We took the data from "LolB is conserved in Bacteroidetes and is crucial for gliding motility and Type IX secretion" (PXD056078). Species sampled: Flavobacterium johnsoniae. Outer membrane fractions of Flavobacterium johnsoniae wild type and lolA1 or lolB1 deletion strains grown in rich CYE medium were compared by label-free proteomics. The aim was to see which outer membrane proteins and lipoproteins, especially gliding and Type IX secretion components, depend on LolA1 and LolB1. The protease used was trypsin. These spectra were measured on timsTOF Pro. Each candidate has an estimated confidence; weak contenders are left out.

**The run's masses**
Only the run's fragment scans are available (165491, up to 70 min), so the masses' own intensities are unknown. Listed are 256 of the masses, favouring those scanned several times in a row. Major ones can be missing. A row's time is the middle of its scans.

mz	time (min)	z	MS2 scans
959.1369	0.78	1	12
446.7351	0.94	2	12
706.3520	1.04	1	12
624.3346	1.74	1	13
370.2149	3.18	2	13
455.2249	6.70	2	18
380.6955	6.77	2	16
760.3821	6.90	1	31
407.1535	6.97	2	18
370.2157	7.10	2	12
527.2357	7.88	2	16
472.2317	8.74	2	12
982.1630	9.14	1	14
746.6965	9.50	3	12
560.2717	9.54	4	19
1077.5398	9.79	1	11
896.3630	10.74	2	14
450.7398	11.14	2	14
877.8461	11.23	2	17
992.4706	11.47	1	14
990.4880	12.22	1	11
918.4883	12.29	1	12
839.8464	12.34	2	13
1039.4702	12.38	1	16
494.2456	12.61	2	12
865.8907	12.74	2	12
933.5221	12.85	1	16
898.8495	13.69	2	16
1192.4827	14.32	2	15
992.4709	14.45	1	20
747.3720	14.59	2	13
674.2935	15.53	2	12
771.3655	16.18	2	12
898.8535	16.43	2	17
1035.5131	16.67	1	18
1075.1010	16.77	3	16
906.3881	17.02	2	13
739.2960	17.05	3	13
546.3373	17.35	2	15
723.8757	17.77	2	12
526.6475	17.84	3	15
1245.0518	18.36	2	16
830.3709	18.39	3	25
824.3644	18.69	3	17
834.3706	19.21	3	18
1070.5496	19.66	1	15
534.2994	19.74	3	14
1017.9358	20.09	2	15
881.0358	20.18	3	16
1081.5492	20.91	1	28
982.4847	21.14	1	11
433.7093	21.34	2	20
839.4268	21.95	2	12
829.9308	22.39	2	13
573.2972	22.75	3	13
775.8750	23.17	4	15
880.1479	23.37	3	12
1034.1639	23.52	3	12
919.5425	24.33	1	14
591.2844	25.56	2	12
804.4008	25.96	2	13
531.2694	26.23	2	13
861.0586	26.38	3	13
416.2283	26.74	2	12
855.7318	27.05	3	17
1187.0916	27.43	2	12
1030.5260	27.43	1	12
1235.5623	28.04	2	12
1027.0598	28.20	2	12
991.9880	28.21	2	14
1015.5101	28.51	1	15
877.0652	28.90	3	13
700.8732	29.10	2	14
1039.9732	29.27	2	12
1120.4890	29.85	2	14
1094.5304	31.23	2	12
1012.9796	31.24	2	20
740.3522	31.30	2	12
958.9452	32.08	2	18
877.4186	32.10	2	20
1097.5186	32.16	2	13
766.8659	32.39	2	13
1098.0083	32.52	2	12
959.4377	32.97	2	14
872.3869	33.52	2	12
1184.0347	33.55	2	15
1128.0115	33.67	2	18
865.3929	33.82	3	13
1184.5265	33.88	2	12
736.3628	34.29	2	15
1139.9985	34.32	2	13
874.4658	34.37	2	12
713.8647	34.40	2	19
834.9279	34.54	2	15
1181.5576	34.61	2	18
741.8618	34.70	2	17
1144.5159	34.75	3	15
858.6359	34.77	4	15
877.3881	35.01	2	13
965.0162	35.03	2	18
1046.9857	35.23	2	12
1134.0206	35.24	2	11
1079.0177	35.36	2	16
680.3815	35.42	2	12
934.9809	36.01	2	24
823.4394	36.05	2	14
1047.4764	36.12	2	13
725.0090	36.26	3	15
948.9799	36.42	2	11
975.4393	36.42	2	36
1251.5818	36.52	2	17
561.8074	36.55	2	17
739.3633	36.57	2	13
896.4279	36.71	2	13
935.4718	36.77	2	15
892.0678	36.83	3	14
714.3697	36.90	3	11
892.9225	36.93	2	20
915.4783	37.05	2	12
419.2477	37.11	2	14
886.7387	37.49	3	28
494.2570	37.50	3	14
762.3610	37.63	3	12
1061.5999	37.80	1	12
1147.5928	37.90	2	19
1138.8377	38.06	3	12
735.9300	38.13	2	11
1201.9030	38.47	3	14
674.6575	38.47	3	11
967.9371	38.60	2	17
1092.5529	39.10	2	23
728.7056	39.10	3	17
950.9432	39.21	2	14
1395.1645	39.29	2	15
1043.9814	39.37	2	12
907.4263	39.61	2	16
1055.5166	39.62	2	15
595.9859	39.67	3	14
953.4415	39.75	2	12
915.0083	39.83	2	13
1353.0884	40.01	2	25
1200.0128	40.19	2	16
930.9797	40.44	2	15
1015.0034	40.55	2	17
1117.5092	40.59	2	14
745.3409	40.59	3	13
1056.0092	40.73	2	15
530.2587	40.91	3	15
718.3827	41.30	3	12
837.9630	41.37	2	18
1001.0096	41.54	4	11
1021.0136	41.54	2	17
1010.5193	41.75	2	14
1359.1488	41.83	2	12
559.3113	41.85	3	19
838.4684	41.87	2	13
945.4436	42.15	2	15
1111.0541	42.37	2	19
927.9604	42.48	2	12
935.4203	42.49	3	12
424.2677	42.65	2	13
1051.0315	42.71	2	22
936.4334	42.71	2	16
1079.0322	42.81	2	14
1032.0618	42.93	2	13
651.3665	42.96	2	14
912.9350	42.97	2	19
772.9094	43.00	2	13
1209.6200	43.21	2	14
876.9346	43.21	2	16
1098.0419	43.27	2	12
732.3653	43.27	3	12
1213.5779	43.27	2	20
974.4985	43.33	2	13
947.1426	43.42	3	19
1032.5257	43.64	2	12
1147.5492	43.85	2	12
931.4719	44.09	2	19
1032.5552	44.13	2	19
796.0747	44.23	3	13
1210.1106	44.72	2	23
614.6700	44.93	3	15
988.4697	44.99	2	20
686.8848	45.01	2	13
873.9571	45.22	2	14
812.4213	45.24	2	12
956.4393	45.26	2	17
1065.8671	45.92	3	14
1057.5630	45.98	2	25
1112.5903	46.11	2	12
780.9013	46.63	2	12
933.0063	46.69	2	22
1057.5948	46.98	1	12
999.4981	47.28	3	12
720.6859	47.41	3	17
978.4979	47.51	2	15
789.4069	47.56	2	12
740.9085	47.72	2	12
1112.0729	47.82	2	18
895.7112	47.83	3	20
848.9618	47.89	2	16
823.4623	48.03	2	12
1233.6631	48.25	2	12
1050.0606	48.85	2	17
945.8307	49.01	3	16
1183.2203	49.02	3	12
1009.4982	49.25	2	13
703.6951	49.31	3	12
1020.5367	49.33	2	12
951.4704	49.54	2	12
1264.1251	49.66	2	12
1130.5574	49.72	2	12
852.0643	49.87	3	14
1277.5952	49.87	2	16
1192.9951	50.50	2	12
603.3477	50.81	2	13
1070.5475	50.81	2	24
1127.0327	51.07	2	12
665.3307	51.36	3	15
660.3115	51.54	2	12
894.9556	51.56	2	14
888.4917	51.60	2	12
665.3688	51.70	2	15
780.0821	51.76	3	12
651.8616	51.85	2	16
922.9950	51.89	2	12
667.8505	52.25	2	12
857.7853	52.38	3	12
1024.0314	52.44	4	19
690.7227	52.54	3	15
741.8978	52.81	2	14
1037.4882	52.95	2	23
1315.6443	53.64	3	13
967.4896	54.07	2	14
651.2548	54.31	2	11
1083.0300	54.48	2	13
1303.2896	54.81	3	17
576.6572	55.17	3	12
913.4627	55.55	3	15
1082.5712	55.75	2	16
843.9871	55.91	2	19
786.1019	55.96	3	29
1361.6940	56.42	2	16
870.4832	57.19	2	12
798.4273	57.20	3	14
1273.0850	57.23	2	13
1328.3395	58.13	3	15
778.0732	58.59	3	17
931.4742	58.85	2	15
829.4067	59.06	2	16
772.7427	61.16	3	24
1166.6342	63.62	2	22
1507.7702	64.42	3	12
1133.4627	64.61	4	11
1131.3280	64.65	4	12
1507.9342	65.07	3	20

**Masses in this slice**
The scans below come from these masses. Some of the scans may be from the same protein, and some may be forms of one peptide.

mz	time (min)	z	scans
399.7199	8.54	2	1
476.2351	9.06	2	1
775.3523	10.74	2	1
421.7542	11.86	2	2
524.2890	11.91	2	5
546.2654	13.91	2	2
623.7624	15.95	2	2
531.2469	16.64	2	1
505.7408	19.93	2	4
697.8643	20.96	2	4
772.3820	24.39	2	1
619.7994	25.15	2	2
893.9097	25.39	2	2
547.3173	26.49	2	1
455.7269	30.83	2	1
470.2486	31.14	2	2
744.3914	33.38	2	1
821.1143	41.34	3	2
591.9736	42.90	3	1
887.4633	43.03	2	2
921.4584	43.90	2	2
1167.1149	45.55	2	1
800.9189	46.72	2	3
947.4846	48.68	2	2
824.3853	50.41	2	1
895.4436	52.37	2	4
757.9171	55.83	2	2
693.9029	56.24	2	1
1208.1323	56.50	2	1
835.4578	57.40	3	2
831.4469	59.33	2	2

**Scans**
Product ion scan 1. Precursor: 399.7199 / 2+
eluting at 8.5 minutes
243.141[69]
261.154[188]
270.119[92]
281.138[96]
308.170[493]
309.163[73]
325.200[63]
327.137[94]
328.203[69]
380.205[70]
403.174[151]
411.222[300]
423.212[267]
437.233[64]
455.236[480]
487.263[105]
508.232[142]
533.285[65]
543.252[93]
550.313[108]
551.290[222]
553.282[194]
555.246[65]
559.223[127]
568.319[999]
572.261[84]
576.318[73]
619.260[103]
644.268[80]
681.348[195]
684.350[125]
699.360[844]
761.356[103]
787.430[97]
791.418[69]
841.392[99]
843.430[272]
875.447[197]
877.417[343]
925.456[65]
Interpreted peaks:
mz,ion
568.32,y5
699.36,y6
308.17,int. LGH
455.24,y4
551.29,y5-NH3
261.15,y2
380.21,y3-H2O
Candidates:
1. VMLGHNK (prob. 0.98)
From: Carbamoyl-phosphate synthase large subunit (SAMN05444388_10380, A0A1M7DXS4)

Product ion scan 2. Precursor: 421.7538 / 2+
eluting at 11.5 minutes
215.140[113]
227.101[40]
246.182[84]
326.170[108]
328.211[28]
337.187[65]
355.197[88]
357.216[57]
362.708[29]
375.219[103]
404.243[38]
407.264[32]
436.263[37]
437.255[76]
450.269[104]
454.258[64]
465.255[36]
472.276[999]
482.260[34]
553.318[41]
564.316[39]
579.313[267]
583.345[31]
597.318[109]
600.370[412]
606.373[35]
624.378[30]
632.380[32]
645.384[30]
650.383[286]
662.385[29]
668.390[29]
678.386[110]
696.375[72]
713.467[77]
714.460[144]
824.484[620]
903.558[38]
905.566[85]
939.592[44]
Interpreted peaks:
mz,ion
472.28,y4
600.37,y5
579.31,b5-H2O
215.14,a2
678.39,b6-H2O
597.32,b5
326.17,int. PEV
450.27,b4-H2O
375.22,y3
355.20,int. KPE
246.18,y2
713.47,y6
337.19,int. KPE-H2O
454.26,y4-H2O
357.22,y3-H2O
227.10,int. PE
583.35,y5-NH3
Candidates:
1. EIKPEVK (prob. 0.99)
From: Candidate lytic murein transglycosylase Glycoside hydrolase family 23 (Fjoh_0976, A5FLA5)

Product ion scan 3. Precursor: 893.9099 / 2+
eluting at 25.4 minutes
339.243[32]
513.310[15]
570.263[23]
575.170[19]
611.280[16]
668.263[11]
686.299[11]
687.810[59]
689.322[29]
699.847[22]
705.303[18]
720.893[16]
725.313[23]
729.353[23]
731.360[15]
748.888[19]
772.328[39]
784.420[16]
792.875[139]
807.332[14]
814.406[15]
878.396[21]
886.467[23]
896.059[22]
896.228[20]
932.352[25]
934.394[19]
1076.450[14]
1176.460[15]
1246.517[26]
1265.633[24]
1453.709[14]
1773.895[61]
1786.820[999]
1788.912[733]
Interpreted peaks:
mz,ion
792.88,y14²⁺
687.81,y12²⁺
772.33,y6
1246.52,y11
932.35,y7
570.26,y4
784.42,b8
668.26,y5-NH3
Candidates:
1. SDPLKATAAC[Carbamidomethyl]SDYMTR (prob. 0.90)
From: Candidate lytic murein transglycosylase Glycoside hydrolase family 23 (Fjoh_0976, A5FLA5)

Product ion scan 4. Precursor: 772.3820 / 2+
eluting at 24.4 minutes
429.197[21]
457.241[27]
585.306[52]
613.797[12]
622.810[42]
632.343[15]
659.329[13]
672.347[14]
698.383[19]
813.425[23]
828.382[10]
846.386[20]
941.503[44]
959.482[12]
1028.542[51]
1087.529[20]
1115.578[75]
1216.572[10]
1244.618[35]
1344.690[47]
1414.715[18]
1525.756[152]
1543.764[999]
Interpreted peaks:
mz,ion
1543.76,precursor
1115.58,y9
585.31,y4
1028.54,y8
941.50,y7
622.81,y10²⁺
1244.62,y10
457.24,y3
813.43,y6
429.20,b4
1087.53,b10
846.39,b8
698.38,y5
1414.72,y12
672.35,y11²⁺
959.48,b9
613.80,y10-H2O²⁺
828.38,b8-H2O
1216.57,b11-H2O
Candidates:
1. EAVESSKDIQFYK (prob. 0.99)
From: Candidate lytic murein transglycosylase Glycoside hydrolase family 23 (Fjoh_0976, A5FLA5)

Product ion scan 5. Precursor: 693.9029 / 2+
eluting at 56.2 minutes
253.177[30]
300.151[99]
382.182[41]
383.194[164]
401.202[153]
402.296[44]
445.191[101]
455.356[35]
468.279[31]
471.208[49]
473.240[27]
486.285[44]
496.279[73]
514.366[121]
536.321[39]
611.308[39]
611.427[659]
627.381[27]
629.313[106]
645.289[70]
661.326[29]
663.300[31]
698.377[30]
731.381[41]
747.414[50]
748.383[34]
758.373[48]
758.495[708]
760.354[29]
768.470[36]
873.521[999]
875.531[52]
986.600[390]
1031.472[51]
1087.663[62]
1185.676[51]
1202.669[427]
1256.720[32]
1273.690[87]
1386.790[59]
Interpreted peaks:
mz,ion
873.52,y7
758.50,y6
611.43,y5
1202.67,y10
986.60,y8
383.19,b4-H2O
401.20,b4
514.37,y4
629.31,b6
445.19,int. DTLD
300.15,b3
1273.69,y11
496.28,b5-H2O
1087.66,y9
1386.79,precursor
758.37,b7-H2O
611.31,b6-H2O
473.24,int. LDFP
Candidates:
1. LADTLDFPLLIR (prob. 0.99)
From: Carbamoyl-phosphate synthase large subunit (SAMN05444388_10380, A0A1M7DXS4)

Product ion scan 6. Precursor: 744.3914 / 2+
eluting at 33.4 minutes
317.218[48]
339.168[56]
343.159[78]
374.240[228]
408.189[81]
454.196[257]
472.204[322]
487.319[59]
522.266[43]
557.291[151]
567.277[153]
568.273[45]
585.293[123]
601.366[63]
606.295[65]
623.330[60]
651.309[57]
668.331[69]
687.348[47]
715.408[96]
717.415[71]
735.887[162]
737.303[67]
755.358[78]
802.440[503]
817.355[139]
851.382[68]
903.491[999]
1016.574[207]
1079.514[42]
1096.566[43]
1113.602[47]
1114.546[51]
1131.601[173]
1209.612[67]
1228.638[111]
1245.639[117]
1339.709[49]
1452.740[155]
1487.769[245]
Interpreted peaks:
mz,ion
903.49,y9
802.44,y8
472.20,b4
454.20,b4-H2O
1487.77,precursor
374.24,y4
1016.57,y10
1131.60,y11
567.28,b5-H2O
557.29,y11-H2O²⁺
585.29,b5
1245.64,y12
715.41,y7
343.16,int. LND
755.36,b7-H2O
668.33,b6-H2O
601.37,y6
623.33,y12²⁺
487.32,y5
339.17,b3-H2O
1114.55,b10
317.22,y3
1113.60,y11-H2O
Candidates:
1. ELNDLTSNNIGLGK (prob. 0.99)
From: Candidate lytic murein transglycosylase Glycoside hydrolase family 23 (Fjoh_0976, A5FLA5)

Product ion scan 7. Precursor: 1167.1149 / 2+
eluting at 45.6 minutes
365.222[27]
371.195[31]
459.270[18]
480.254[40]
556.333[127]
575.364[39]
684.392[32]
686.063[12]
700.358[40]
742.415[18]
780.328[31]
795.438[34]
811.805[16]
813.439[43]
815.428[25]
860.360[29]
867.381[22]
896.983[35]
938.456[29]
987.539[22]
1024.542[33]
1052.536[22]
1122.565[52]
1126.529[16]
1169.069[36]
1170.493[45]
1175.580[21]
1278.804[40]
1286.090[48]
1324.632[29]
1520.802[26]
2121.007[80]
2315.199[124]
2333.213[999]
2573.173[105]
Interpreted peaks:
mz,ion
2333.21,precursor
556.33,b5
1122.57,y11
813.44,b7
480.25,y4
795.44,b7-H2O
684.39,b6
938.46,y9
365.22,y3
1520.80,y15
1052.54,y20-NH3²⁺
Candidates:
1. IVTEIQEPVTTAIASNSVDAFK (prob. 0.90)
From: Candidate lytic murein transglycosylase Glycoside hydrolase family 23 (Fjoh_0976, A5FLA5)

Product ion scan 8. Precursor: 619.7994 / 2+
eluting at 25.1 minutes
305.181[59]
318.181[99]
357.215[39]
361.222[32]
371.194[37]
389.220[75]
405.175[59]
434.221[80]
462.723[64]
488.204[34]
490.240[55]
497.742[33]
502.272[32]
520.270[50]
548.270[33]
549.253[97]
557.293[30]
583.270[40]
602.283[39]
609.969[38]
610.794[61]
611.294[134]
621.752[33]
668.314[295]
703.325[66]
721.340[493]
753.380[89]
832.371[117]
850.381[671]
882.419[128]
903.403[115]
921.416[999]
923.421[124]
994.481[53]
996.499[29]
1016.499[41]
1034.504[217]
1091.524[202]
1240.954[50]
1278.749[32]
Interpreted peaks:
mz,ion
921.42,y9
850.38,y8
721.34,y7
1034.50,y10
1091.52,y11
611.29,precursor-NH3²⁺
832.37,y8-H2O
903.40,y9-H2O
318.18,b3
549.25,y5
434.22,y4
389.22,b4
703.33,y7-H2O
610.79,precursor-H2O²⁺
305.18,y3
1016.50,y10-H2O
602.28,y6-H2O
371.19,int. GIAE
361.22,a4
Candidates:
1. FGIAETADEASK (prob. 0.99)
From: Carbamoyl-phosphate synthase large subunit (SAMN05444388_10380, A0A1M7DXS4)

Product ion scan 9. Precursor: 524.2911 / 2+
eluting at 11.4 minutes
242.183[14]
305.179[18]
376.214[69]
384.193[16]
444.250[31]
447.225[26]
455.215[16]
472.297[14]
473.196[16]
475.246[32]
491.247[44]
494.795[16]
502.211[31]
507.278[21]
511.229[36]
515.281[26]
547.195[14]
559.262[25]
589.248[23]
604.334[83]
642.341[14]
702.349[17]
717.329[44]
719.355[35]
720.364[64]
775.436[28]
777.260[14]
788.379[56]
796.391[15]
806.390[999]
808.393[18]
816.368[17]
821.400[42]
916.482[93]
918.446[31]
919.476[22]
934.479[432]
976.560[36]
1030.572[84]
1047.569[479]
Interpreted peaks:
mz,ion
806.39,y8
1047.57,precursor
934.48,y9
916.48,y9-H2O
604.33,y6
376.21,y4
788.38,y8-H2O
491.25,y5
719.36,y7
444.25,b4
515.28,precursor-H2O²⁺
305.18,y3
242.18,b2
Candidates:
1. IKSDIDASAK (prob. 0.99)
From: Candidate lytic murein transglycosylase Glycoside hydrolase family 23 (Fjoh_0976, A5FLA5)

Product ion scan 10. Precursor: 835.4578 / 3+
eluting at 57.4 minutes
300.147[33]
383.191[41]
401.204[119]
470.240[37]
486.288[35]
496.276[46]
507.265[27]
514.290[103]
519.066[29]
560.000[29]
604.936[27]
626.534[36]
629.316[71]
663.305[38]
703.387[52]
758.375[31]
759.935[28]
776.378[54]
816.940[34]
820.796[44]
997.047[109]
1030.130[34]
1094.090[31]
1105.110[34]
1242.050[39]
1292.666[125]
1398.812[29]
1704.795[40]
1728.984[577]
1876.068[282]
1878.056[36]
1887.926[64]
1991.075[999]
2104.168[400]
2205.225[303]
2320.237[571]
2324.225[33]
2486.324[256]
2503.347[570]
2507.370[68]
Against scan 5, this peptide measures about 1117.56 Da heavier. Shared peaks include scan 5's b4 and b6. Shifted by that mass: that scan's y5 to 1728.98 (y16 here), y6 to 1876.07 (y17 here), y7 to 1991.08 (y18 here), y8 to 2104.17 (y19 here), y9 to 2205.23 (y20 here).
Interpreted peaks:
mz,ion
1991.08,y18
1728.98,y16
2320.24,y21
2104.17,y19
2205.23,y20
1876.07,y17
1292.67,y12
401.20,b4
514.29,b5
629.32,b6
776.38,b7
703.39,y13²⁺
496.28,b5-H2O
383.19,b4-H2O
1105.11,b21-H2O²⁺
1094.09,y20-H2O²⁺
758.38,b7-H2O
759.94,y14²⁺
Candidates:
1. LADTLDFPLLIRPSYVLGGQGMK (prob. 0.90)
From: Carbamoyl-phosphate synthase large subunit (SAMN05444388_10380, A0A1M7DXS4)

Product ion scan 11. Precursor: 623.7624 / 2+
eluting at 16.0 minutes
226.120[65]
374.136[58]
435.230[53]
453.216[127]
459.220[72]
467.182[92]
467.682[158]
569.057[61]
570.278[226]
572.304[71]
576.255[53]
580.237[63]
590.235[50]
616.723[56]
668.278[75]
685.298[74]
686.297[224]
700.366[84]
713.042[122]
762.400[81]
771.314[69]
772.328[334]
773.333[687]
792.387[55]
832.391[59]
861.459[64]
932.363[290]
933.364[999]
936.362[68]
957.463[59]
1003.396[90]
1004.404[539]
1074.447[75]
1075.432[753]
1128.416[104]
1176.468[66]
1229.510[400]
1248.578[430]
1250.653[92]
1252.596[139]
Interpreted peaks:
mz,ion
772.33,y6
932.36,y7
570.28,y4
1003.40,y8
668.28,y5-NH3
1074.45,y9
685.30,y5
226.12,b3-H2O
Candidates:
1. ATAAC[Carbamidomethyl]SDYMTR (prob. 0.99)
From: Candidate lytic murein transglycosylase Glycoside hydrolase family 23 (Fjoh_0976, A5FLA5)

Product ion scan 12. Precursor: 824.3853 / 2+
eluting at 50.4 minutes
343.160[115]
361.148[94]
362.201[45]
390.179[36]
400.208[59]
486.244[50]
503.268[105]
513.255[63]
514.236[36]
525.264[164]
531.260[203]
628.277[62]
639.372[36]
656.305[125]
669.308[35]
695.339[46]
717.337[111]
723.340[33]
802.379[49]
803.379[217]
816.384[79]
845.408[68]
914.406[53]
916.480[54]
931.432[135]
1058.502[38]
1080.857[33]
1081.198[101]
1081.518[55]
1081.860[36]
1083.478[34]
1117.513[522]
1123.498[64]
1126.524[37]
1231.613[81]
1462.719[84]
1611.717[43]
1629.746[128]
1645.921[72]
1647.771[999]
Interpreted peaks:
mz,ion
1647.77,precursor
1117.51,y9
803.38,y7
531.26,b6
525.26,y5
931.43,y8
656.31,y6
717.34,b7
361.15,b4
845.41,b8
1123.50,b10
513.26,b6-H2O
914.41,y8-NH3
362.20,y4
Candidates:
1. MGATGLWQFMYGTGK (prob. 0.99)
From: Candidate lytic murein transglycosylase Glycoside hydrolase family 23 (Fjoh_0976, A5FLA5)

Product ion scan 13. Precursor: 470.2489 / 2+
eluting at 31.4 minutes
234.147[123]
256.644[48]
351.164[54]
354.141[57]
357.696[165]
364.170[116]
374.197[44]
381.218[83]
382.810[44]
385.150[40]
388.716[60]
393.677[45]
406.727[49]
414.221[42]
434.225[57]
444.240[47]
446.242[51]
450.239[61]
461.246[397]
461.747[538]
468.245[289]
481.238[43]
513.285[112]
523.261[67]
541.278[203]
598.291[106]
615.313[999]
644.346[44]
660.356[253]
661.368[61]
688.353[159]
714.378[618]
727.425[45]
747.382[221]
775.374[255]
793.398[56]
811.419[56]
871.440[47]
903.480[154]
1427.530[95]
Interpreted peaks:
mz,ion
615.31,y5
714.38,y6
461.25,precursor-H2O²⁺
468.25,y4
775.37,b7-H2O
541.28,b5-H2O
357.70,y6²⁺
688.35,b6-H2O
234.15,y2
598.29,y5-NH3
381.22,y3
450.24,y4-H2O
793.40,b7
811.42,y7
Candidates:
1. QPVFSFSK (prob. 0.99)
From: Carbamoyl-phosphate synthase large subunit (SAMN05444388_10380, A0A1M7DXS4)

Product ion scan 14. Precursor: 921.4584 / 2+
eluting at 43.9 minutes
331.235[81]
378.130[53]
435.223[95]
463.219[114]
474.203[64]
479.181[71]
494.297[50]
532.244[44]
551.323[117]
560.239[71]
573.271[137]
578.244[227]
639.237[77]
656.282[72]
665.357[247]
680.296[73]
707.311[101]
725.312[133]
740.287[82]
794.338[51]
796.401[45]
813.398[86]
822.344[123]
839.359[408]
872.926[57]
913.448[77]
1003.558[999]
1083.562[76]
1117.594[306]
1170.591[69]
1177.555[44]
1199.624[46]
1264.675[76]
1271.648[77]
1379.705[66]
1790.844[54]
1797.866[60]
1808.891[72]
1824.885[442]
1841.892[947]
Interpreted peaks:
mz,ion
1003.56,y9
839.36,b7
1117.59,y10
665.36,y6
578.24,b5
725.31,b6
822.34,b7-NH3
551.32,y5
463.22,b4
707.31,b6-H2O
435.22,a4
331.24,y3
1264.68,y11
560.24,b5-H2O
479.18,int. TDFD
1379.71,y12
378.13,int. DFD
494.30,y4
1177.56,b10
Candidates:
1. VTDFDFNPQLNGYAIK (prob. 0.99)
From: Carbamoyl-phosphate synthase large subunit (SAMN05444388_10380, A0A1M7DXS4)

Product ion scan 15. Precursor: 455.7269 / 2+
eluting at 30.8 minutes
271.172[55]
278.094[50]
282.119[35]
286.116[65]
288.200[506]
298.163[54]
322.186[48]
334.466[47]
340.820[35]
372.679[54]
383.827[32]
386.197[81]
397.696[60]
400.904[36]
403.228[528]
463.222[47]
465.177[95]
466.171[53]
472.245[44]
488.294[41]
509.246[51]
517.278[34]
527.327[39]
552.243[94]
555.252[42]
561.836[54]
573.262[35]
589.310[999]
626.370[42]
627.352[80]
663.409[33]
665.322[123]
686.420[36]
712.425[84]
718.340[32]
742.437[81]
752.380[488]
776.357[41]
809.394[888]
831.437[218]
Interpreted peaks:
mz,ion
589.31,y4
809.39,y6
403.23,y3
288.20,y2
752.38,y5
465.18,int. YWD
386.20,y3-NH3
271.17,y2-NH3
Candidates:
1. TGYWDIR (prob. 0.99)
From: Candidate lytic murein transglycosylase Glycoside hydrolase family 23 (Fjoh_0976, A5FLA5)

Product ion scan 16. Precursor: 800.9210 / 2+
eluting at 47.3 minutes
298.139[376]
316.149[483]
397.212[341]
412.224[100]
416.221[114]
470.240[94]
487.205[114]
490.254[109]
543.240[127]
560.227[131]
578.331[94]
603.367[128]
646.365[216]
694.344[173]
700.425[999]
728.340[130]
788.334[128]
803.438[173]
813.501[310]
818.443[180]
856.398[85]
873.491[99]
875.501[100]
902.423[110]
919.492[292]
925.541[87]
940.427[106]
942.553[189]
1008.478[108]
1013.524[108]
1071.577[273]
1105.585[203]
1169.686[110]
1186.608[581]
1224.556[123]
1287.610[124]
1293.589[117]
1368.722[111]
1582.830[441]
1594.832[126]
Interpreted peaks:
mz,ion
700.43,y6
1186.61,y10
316.15,b3
298.14,b3-H2O
397.21,b4-H2O
813.50,y7
1071.58,y9
942.55,y8
603.37,y5
788.33,b7
1368.72,y12-H2O
925.54,y8-NH3
Candidates:
1. DVTVDEELPTELLK (prob. 0.99)
From: Candidate lytic murein transglycosylase Glycoside hydrolase family 23 (Fjoh_0976, A5FLA5)

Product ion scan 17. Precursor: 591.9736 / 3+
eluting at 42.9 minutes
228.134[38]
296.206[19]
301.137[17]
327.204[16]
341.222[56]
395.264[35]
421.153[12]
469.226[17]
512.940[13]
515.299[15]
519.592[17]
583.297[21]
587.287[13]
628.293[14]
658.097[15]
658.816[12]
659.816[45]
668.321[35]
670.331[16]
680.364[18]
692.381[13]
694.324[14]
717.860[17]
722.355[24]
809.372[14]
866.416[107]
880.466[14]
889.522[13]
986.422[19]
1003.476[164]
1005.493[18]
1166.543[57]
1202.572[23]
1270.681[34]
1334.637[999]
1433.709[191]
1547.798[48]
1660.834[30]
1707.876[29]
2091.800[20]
Interpreted peaks:
mz,ion
1334.64,y11
1433.71,y12
1003.48,y8
866.42,y7
1166.54,y9
341.22,b3
228.13,b2
1660.83,y14
680.36,y5
670.33,b12²⁺
327.20,int. NIV
658.82,y11-H2O²⁺
Candidates:
1. LNIVPAYHGEMNFLR (prob. 0.99)
From: Candidate lytic murein transglycosylase Glycoside hydrolase family 23 (Fjoh_0976, A5FLA5)

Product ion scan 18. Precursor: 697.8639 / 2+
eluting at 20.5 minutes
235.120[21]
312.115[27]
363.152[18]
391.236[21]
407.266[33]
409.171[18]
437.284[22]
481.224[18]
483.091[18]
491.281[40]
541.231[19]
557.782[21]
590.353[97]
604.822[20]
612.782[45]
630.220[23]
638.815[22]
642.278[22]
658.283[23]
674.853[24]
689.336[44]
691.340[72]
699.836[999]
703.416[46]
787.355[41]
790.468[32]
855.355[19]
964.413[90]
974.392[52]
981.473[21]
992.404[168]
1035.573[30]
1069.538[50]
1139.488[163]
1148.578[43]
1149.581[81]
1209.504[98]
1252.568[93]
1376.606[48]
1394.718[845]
Interpreted peaks:
mz,ion
1394.72,precursor
590.35,y5
689.34,precursor-NH3²⁺
1148.58,y10
787.36,b7-H2O
491.28,y4
790.47,y7
Candidates:
1. FVDNESIVTDKK (prob. 0.90)
From: Carbamoyl-phosphate synthase large subunit (SAMN05444388_10380, A0A1M7DXS4)

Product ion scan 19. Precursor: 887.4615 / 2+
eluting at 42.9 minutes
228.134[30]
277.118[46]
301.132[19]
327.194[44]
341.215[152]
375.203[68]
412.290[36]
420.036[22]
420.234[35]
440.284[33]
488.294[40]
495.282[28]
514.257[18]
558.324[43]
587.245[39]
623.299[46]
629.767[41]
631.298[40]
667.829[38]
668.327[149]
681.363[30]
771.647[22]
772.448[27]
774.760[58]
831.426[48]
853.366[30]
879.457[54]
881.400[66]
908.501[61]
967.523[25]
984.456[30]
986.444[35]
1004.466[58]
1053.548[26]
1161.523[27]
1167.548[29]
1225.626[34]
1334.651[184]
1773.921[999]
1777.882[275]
Same neutral mass as scan 17, at another charge and at about the same time. Recurring here: that scan's b2, b3 and y11.
Interpreted peaks:
mz,ion
1773.92,precursor
1334.65,y11
341.22,b3
908.50,b8
667.83,y11²⁺
412.29,a4
986.44,y8-NH3
1225.63,b11
440.28,b4
228.13,b2
Candidates:
1. LNIVPAYHGEMNFLR (prob. 0.90)
From: Candidate lytic murein transglycosylase Glycoside hydrolase family 23 (Fjoh_0976, A5FLA5)

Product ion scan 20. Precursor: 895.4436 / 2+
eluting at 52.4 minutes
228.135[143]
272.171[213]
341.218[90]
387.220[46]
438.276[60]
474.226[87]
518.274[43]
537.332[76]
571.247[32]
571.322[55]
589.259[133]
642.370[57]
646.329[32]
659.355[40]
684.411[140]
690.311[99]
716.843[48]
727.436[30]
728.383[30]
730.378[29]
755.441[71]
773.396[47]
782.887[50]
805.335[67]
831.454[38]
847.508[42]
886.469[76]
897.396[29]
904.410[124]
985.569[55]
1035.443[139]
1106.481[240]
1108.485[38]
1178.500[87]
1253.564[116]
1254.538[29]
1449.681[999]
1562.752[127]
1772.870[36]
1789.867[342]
Relative to scan 17, the neutral mass is about 15.97 Da heavier. The peaks in common include that scan's b2 and b3. Moved by the same mass: scan 17's y12 to 1449.68.
Interpreted peaks:
mz,ion
1449.68,y12
228.14,b2
1562.75,y13
1253.56,y10
341.22,b3
537.33,b5
716.84,y12-NH3²⁺
Candidates:
1. LNIVPAYHGEM[Oxidation]NFLR (prob. 0.50)
2. LNIPVAYHGEM[Oxidation]NFLR (prob. 0.05)
3. something unlisted (prob. 0.45)
From: Candidate lytic murein transglycosylase Glycoside hydrolase family 23 (Fjoh_0976, A5FLA5), if the peptide is right

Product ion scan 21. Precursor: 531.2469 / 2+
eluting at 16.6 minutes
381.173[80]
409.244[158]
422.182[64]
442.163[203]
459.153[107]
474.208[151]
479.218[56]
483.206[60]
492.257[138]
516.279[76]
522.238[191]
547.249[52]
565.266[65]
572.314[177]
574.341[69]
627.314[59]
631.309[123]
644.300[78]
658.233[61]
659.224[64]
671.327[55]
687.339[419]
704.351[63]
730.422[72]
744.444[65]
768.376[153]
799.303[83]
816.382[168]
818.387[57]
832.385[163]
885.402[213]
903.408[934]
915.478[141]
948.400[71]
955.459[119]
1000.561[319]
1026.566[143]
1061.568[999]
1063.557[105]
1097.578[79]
Interpreted peaks:
mz,ion
903.41,y7
687.34,y5
885.40,y7-H2O
442.16,int. DYY
522.24,precursor-H2O²⁺
572.31,y4
816.38,y6
409.24,y3
479.22,y8-NH3²⁺
Candidates:
1. SASEDYYVK (prob. 0.99)
From: Candidate lytic murein transglycosylase Glycoside hydrolase family 23 (Fjoh_0976, A5FLA5)

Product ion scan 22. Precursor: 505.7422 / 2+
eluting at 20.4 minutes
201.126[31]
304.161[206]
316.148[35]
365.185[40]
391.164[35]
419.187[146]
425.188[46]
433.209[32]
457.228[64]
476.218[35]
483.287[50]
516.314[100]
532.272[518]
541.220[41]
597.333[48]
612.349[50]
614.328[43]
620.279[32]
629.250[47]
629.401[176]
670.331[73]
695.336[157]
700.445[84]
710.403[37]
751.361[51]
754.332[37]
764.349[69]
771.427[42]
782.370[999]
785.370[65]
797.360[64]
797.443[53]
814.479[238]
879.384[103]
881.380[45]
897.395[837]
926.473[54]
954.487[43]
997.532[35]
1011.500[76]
Interpreted peaks:
mz,ion
782.37,y6
897.40,y7
532.27,y4
304.16,y2
695.34,y5
419.19,y3
879.38,y7-H2O
764.35,y6-H2O
316.15,b3
201.13,a2
Candidates:
1. IDSYIDER (prob. 0.99)
From: Candidate lytic murein transglycosylase Glycoside hydrolase family 23 (Fjoh_0976, A5FLA5)

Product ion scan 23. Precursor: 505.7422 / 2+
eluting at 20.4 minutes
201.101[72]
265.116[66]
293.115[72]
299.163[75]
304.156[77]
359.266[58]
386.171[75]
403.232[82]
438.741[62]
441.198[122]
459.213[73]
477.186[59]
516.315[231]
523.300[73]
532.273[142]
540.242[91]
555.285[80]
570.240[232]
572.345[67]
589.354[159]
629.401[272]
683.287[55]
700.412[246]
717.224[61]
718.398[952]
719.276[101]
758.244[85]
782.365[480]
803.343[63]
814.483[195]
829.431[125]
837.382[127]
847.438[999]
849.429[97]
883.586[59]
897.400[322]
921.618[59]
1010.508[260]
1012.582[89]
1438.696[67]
The same precursor as scan 22 and at about the same time. Shared peaks include that scan's y2, y4, y6 and y7.
Interpreted peaks:
mz,ion
782.37,y6
897.40,y7
532.27,y4
304.16,y2
Candidates:
1. IDSYIDER (prob. 0.99)
From: Candidate lytic murein transglycosylase Glycoside hydrolase family 23 (Fjoh_0976, A5FLA5)

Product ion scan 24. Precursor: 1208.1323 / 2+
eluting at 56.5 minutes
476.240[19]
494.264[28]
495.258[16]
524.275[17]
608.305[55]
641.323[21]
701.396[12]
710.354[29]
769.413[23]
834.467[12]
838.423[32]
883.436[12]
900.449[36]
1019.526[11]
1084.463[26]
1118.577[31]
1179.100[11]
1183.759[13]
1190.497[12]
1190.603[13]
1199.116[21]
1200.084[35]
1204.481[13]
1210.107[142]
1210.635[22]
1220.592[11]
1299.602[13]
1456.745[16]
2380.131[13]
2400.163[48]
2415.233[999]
Interpreted peaks:
mz,ion
608.31,y5
900.45,b8
494.26,y4
769.41,b7
1199.12,precursor-H2O²⁺
524.28,b5-NH3
834.47,y7
883.44,b8-NH3
Candidates:
1. QLADLLDMPQSQLQLLNPSYK (prob. 0.45)
2. QLADLLDMPQSQIQLLNPSYK (prob. 0.45)
From: Candidate lytic murein transglycosylase Glycoside hydrolase family 23 (Fjoh_0976, A5FLA5)

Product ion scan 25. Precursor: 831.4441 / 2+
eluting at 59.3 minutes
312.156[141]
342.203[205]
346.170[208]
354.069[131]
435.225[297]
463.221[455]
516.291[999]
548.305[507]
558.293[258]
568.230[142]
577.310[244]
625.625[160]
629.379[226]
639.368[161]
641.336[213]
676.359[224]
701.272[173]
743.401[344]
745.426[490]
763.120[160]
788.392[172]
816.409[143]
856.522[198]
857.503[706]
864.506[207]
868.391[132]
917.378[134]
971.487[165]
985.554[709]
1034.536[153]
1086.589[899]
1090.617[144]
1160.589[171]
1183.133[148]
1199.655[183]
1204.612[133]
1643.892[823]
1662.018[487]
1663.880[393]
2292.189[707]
Interpreted peaks:
mz,ion
516.29,y4
1086.59,y9
985.55,y8
463.22,b4
435.23,a4
558.29,b5-H2O
629.38,y5
342.20,int. DLL
1199.66,y10
788.39,b7-H2O
Candidates:
1. FSDLLTELNIPFPR (prob. 0.90)
From: Carbamoyl-phosphate synthase large subunit (SAMN05444388_10380, A0A1M7DXS4)

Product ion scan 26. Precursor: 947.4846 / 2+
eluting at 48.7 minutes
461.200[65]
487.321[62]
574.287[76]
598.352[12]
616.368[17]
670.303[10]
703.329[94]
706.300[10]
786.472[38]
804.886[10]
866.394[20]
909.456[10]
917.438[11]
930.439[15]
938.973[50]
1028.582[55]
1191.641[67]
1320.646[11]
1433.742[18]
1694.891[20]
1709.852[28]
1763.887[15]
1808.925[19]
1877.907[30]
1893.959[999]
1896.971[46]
Interpreted peaks:
mz,ion
1893.96,precursor
703.33,b6
574.29,b5
1191.64,y10
461.20,b4
487.32,y4
1028.58,y9
938.97,precursor-NH3²⁺
786.47,y7
1709.85,y14
866.39,b7
1433.74,y12
616.37,y5
598.35,y5-H2O
Candidates:
1. SPFEIEYNQGLENIIK (prob. 0.99)
From: Candidate lytic murein transglycosylase Glycoside hydrolase family 23 (Fjoh_0976, A5FLA5)

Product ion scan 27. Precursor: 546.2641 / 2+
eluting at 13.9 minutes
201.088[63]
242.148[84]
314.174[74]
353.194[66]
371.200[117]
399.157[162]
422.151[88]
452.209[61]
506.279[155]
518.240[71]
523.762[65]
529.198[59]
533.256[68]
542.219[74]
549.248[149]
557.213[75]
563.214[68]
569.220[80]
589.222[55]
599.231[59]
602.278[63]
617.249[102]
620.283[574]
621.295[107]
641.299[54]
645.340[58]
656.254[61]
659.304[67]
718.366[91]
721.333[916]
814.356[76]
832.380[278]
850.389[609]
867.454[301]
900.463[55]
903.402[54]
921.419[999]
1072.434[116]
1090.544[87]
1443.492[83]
Against scan 8, the neutral mass is about 147.07 Da lighter. Recurring here: that scan's y5, y7, y8 and y9. Moved by the same mass: that scan's b4 to 242.15 (b3 here).
Interpreted peaks:
mz,ion
921.42,y9
721.33,y7
850.39,y8
620.28,y6
832.38,y8-H2O
549.25,y5
242.15,b3
602.28,y6-H2O
201.09,int. AE
452.21,y9-H2O²⁺
903.40,y9-H2O
Candidates:
1. GIAETADEASK (prob. 0.99)
From: Carbamoyl-phosphate synthase large subunit (SAMN05444388_10380, A0A1M7DXS4)

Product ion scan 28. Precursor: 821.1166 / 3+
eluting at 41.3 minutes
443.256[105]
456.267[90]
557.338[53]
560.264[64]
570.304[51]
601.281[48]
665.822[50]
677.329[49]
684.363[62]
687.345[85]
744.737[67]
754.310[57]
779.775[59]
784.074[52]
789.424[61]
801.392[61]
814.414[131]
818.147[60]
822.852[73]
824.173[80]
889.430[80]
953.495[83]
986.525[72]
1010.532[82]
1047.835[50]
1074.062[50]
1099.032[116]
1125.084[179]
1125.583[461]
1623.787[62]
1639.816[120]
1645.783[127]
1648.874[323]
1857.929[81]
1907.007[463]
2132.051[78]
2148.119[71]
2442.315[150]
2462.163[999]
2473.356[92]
Interpreted peaks:
mz,ion
1125.58,y21²⁺+i
1648.87,y16
1125.08,y21²⁺
443.26,b4
953.50,y18²⁺
2148.12,y20
Candidates:
1. IVTEIQEPVTTAIASNSVDAFKK (prob. 0.60)
2. something unlisted (prob. 0.40)
From: Candidate lytic murein transglycosylase Glycoside hydrolase family 23 (Fjoh_0976, A5FLA5), if the peptide is right

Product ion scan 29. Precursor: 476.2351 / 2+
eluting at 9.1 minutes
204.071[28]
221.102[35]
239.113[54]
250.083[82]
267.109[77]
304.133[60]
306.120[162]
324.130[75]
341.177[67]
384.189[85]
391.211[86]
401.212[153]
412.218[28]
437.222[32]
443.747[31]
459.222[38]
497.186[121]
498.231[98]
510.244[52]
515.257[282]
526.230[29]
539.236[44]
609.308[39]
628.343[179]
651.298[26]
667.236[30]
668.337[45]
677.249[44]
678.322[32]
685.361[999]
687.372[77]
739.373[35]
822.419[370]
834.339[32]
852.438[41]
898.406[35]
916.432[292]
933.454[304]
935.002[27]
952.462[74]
Interpreted peaks:
mz,ion
685.36,y6
822.42,y7
515.26,y4
628.34,y5
306.12,b3-H2O
401.21,y3
498.23,y4-NH3
384.19,y3-NH3
267.11,b2
324.13,b3
239.11,a2
668.34,y6-NH3
Candidates:
1. EHGINPER (prob. 0.99)
From: Candidate lytic murein transglycosylase Glycoside hydrolase family 23 (Fjoh_0976, A5FLA5)

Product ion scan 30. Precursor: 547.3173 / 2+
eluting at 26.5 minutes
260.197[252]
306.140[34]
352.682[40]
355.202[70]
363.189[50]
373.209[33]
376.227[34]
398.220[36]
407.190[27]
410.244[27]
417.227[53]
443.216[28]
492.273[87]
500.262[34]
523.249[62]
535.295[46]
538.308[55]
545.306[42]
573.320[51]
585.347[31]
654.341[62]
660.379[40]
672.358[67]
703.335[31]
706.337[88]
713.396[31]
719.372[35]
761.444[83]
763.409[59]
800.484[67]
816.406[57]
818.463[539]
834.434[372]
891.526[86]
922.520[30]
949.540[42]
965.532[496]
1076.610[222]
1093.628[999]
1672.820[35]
Interpreted peaks:
mz,ion
1093.63,precursor
818.46,y8
965.53,y9
834.43,b8
260.20,y2
761.44,y7
538.31,precursor-H2O²⁺
535.30,b5
373.21,int. GTTI
407.19,int. FGTT
Candidates:
1. KFGTTIADLK (prob. 0.90)
From: Candidate lytic murein transglycosylase Glycoside hydrolase family 23 (Fjoh_0976, A5FLA5)

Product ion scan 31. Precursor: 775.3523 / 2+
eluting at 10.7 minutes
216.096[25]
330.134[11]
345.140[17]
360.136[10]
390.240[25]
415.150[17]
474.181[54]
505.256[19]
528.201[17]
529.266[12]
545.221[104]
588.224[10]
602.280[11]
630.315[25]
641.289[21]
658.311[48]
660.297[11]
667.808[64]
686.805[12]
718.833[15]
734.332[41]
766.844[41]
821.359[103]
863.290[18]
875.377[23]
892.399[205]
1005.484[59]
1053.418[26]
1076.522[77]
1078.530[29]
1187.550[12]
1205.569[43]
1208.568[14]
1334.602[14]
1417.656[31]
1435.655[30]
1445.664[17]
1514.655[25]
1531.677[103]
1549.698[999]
Interpreted peaks:
mz,ion
1549.70,precursor
892.40,y8
545.22,b5
821.36,y7
1076.52,y10
667.81,y12²⁺
1005.48,y9
474.18,b4
658.31,b6
1205.57,y11
734.33,y6
766.84,precursor-NH3²⁺
1417.66,y13-H2O
1435.66,y13
390.24,y3
216.10,b2
875.38,y8-NH3
641.29,b6-NH3
505.26,y4
345.14,b3
528.20,b5-NH3
1334.60,y12
1187.55,y11-H2O
602.28,y5-H2O
Candidates:
1. NTEEAIASNDDKDK (prob. 0.99)
From: Candidate lytic murein transglycosylase Glycoside hydrolase family 23 (Fjoh_0976, A5FLA5)

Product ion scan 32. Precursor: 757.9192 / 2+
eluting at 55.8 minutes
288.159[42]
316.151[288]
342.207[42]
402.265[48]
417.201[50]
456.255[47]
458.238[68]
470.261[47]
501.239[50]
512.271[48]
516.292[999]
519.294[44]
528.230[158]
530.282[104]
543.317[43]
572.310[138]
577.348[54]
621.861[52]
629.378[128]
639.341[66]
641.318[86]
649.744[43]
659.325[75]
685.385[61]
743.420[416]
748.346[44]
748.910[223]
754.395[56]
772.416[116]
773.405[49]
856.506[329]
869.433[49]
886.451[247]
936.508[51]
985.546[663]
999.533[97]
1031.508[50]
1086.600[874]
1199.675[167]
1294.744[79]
Against scan 25, the neutral mass is about 147.05 Da lighter. The peaks in common include that scan's y4, y5, y8, y9 and y10.
Interpreted peaks:
mz,ion
516.29,y4
1086.60,y9
985.55,y8
743.42,y6
856.51,y7
316.15,b3
886.45,b8
748.91,precursor-H2O²⁺
1199.68,y10
629.38,y5
772.42,b7
530.28,b5
999.53,b9
641.32,b6-H2O
1294.74,y11-H2O
659.33,b6
754.40,b7-H2O
869.43,b8-NH3
512.27,b5-H2O
470.26,int. ELNI
288.16,a3
Candidates:
1. SDLLTELNIPFPR (prob. 0.99)
From: Carbamoyl-phosphate synthase large subunit (SAMN05444388_10380, A0A1M7DXS4)

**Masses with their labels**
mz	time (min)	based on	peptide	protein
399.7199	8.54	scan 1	VMLGHNK	Carbamoyl-phosphate synthase large subunit (A0A1M7DXS4)
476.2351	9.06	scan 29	EHGINPER	Candidate lytic murein transglycosylase Glycoside hydrolase family 23 (A5FLA5)
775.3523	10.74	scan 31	NTEEAIASNDDKDK	Candidate lytic murein transglycosylase Glycoside hydrolase family 23 (A5FLA5)
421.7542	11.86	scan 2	EIKPEVK	Candidate lytic murein transglycosylase Glycoside hydrolase family 23 (A5FLA5)
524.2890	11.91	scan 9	IKSDIDASAK	Candidate lytic murein transglycosylase Glycoside hydrolase family 23 (A5FLA5)
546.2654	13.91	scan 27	GIAETADEASK	Carbamoyl-phosphate synthase large subunit (A0A1M7DXS4)
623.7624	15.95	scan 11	ATAAC[Carbamidomethyl]SDYMTR	Candidate lytic murein transglycosylase Glycoside hydrolase family 23 (A5FLA5)
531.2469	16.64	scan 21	SASEDYYVK	Candidate lytic murein transglycosylase Glycoside hydrolase family 23 (A5FLA5)
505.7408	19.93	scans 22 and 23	IDSYIDER	Candidate lytic murein transglycosylase Glycoside hydrolase family 23 (A5FLA5)
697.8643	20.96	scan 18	FVDNESIVTDKK	Carbamoyl-phosphate synthase large subunit (A0A1M7DXS4)
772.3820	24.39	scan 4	EAVESSKDIQFYK	Candidate lytic murein transglycosylase Glycoside hydrolase family 23 (A5FLA5)
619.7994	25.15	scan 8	FGIAETADEASK	Carbamoyl-phosphate synthase large subunit (A0A1M7DXS4)
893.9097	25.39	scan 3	SDPLKATAAC[Carbamidomethyl]SDYMTR	Candidate lytic murein transglycosylase Glycoside hydrolase family 23 (A5FLA5)
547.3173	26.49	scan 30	KFGTTIADLK	Candidate lytic murein transglycosylase Glycoside hydrolase family 23 (A5FLA5)
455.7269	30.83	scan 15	TGYWDIR	Candidate lytic murein transglycosylase Glycoside hydrolase family 23 (A5FLA5)
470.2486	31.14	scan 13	QPVFSFSK	Carbamoyl-phosphate synthase large subunit (A0A1M7DXS4)
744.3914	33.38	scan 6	ELNDLTSNNIGLGK	Candidate lytic murein transglycosylase Glycoside hydrolase family 23 (A5FLA5)
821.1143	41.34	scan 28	IVTEIQEPVTTAIASNSVDAFKK (uncertain)	Candidate lytic murein transglycosylase Glycoside hydrolase family 23 (A5FLA5), if the peptide is right
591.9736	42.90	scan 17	LNIVPAYHGEMNFLR	Candidate lytic murein transglycosylase Glycoside hydrolase family 23 (A5FLA5)
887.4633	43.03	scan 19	LNIVPAYHGEMNFLR	Candidate lytic murein transglycosylase Glycoside hydrolase family 23 (A5FLA5)
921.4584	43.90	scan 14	VTDFDFNPQLNGYAIK	Carbamoyl-phosphate synthase large subunit (A0A1M7DXS4)
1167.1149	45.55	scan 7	IVTEIQEPVTTAIASNSVDAFK	Candidate lytic murein transglycosylase Glycoside hydrolase family 23 (A5FLA5)
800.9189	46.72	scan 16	DVTVDEELPTELLK	Candidate lytic murein transglycosylase Glycoside hydrolase family 23 (A5FLA5)
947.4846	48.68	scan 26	SPFEIEYNQGLENIIK	Candidate lytic murein transglycosylase Glycoside hydrolase family 23 (A5FLA5)
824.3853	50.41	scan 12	MGATGLWQFMYGTGK	Candidate lytic murein transglycosylase Glycoside hydrolase family 23 (A5FLA5)
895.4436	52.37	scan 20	LNIVPAYHGEM[Oxidation]NFLR (uncertain)	Candidate lytic murein transglycosylase Glycoside hydrolase family 23 (A5FLA5), if the peptide is right
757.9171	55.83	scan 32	SDLLTELNIPFPR	Carbamoyl-phosphate synthase large subunit (A0A1M7DXS4)
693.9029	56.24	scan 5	LADTLDFPLLIR	Carbamoyl-phosphate synthase large subunit (A0A1M7DXS4)
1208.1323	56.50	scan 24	QLADLLDMPQSQLQLLNPSYK (I or L uncertain)	Candidate lytic murein transglycosylase Glycoside hydrolase family 23 (A5FLA5)
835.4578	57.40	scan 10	LADTLDFPLLIRPSYVLGGQGMK	Carbamoyl-phosphate synthase large subunit (A0A1M7DXS4)
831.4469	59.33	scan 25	FSDLLTELNIPFPR	Carbamoyl-phosphate synthase large subunit (A0A1M7DXS4)

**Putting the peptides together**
- Scans 1, 5, 8, 10, 13, 14, 18, 25, 27 and 32: 10 peptides of Carbamoyl-phosphate synthase large subunit (SAMN05444388_10380, A0A1M7DXS4). These scans cover residues 558-569, 687-735 and 878-908 of its 951 residues.
- Scans 2, 3, 4, 6, 7, 9, 11, 12, 15, 16, 17, 19, 21, 22, 23, 24, 26, 29, 30 and 31: 18 peptides of Candidate lytic murein transglycosylase Glycoside hydrolase family 23 (Fjoh_0976, A5FLA5). These scans cover residues 29-35, 82-95, 105-120, 175-189, 195-218, 251-257, 283-290, 311-346, 392-404, 444-453, 467-480, 502-525, 532-553 and 561-569 of its 610 residues. Scans 20 and 28 may belong here too.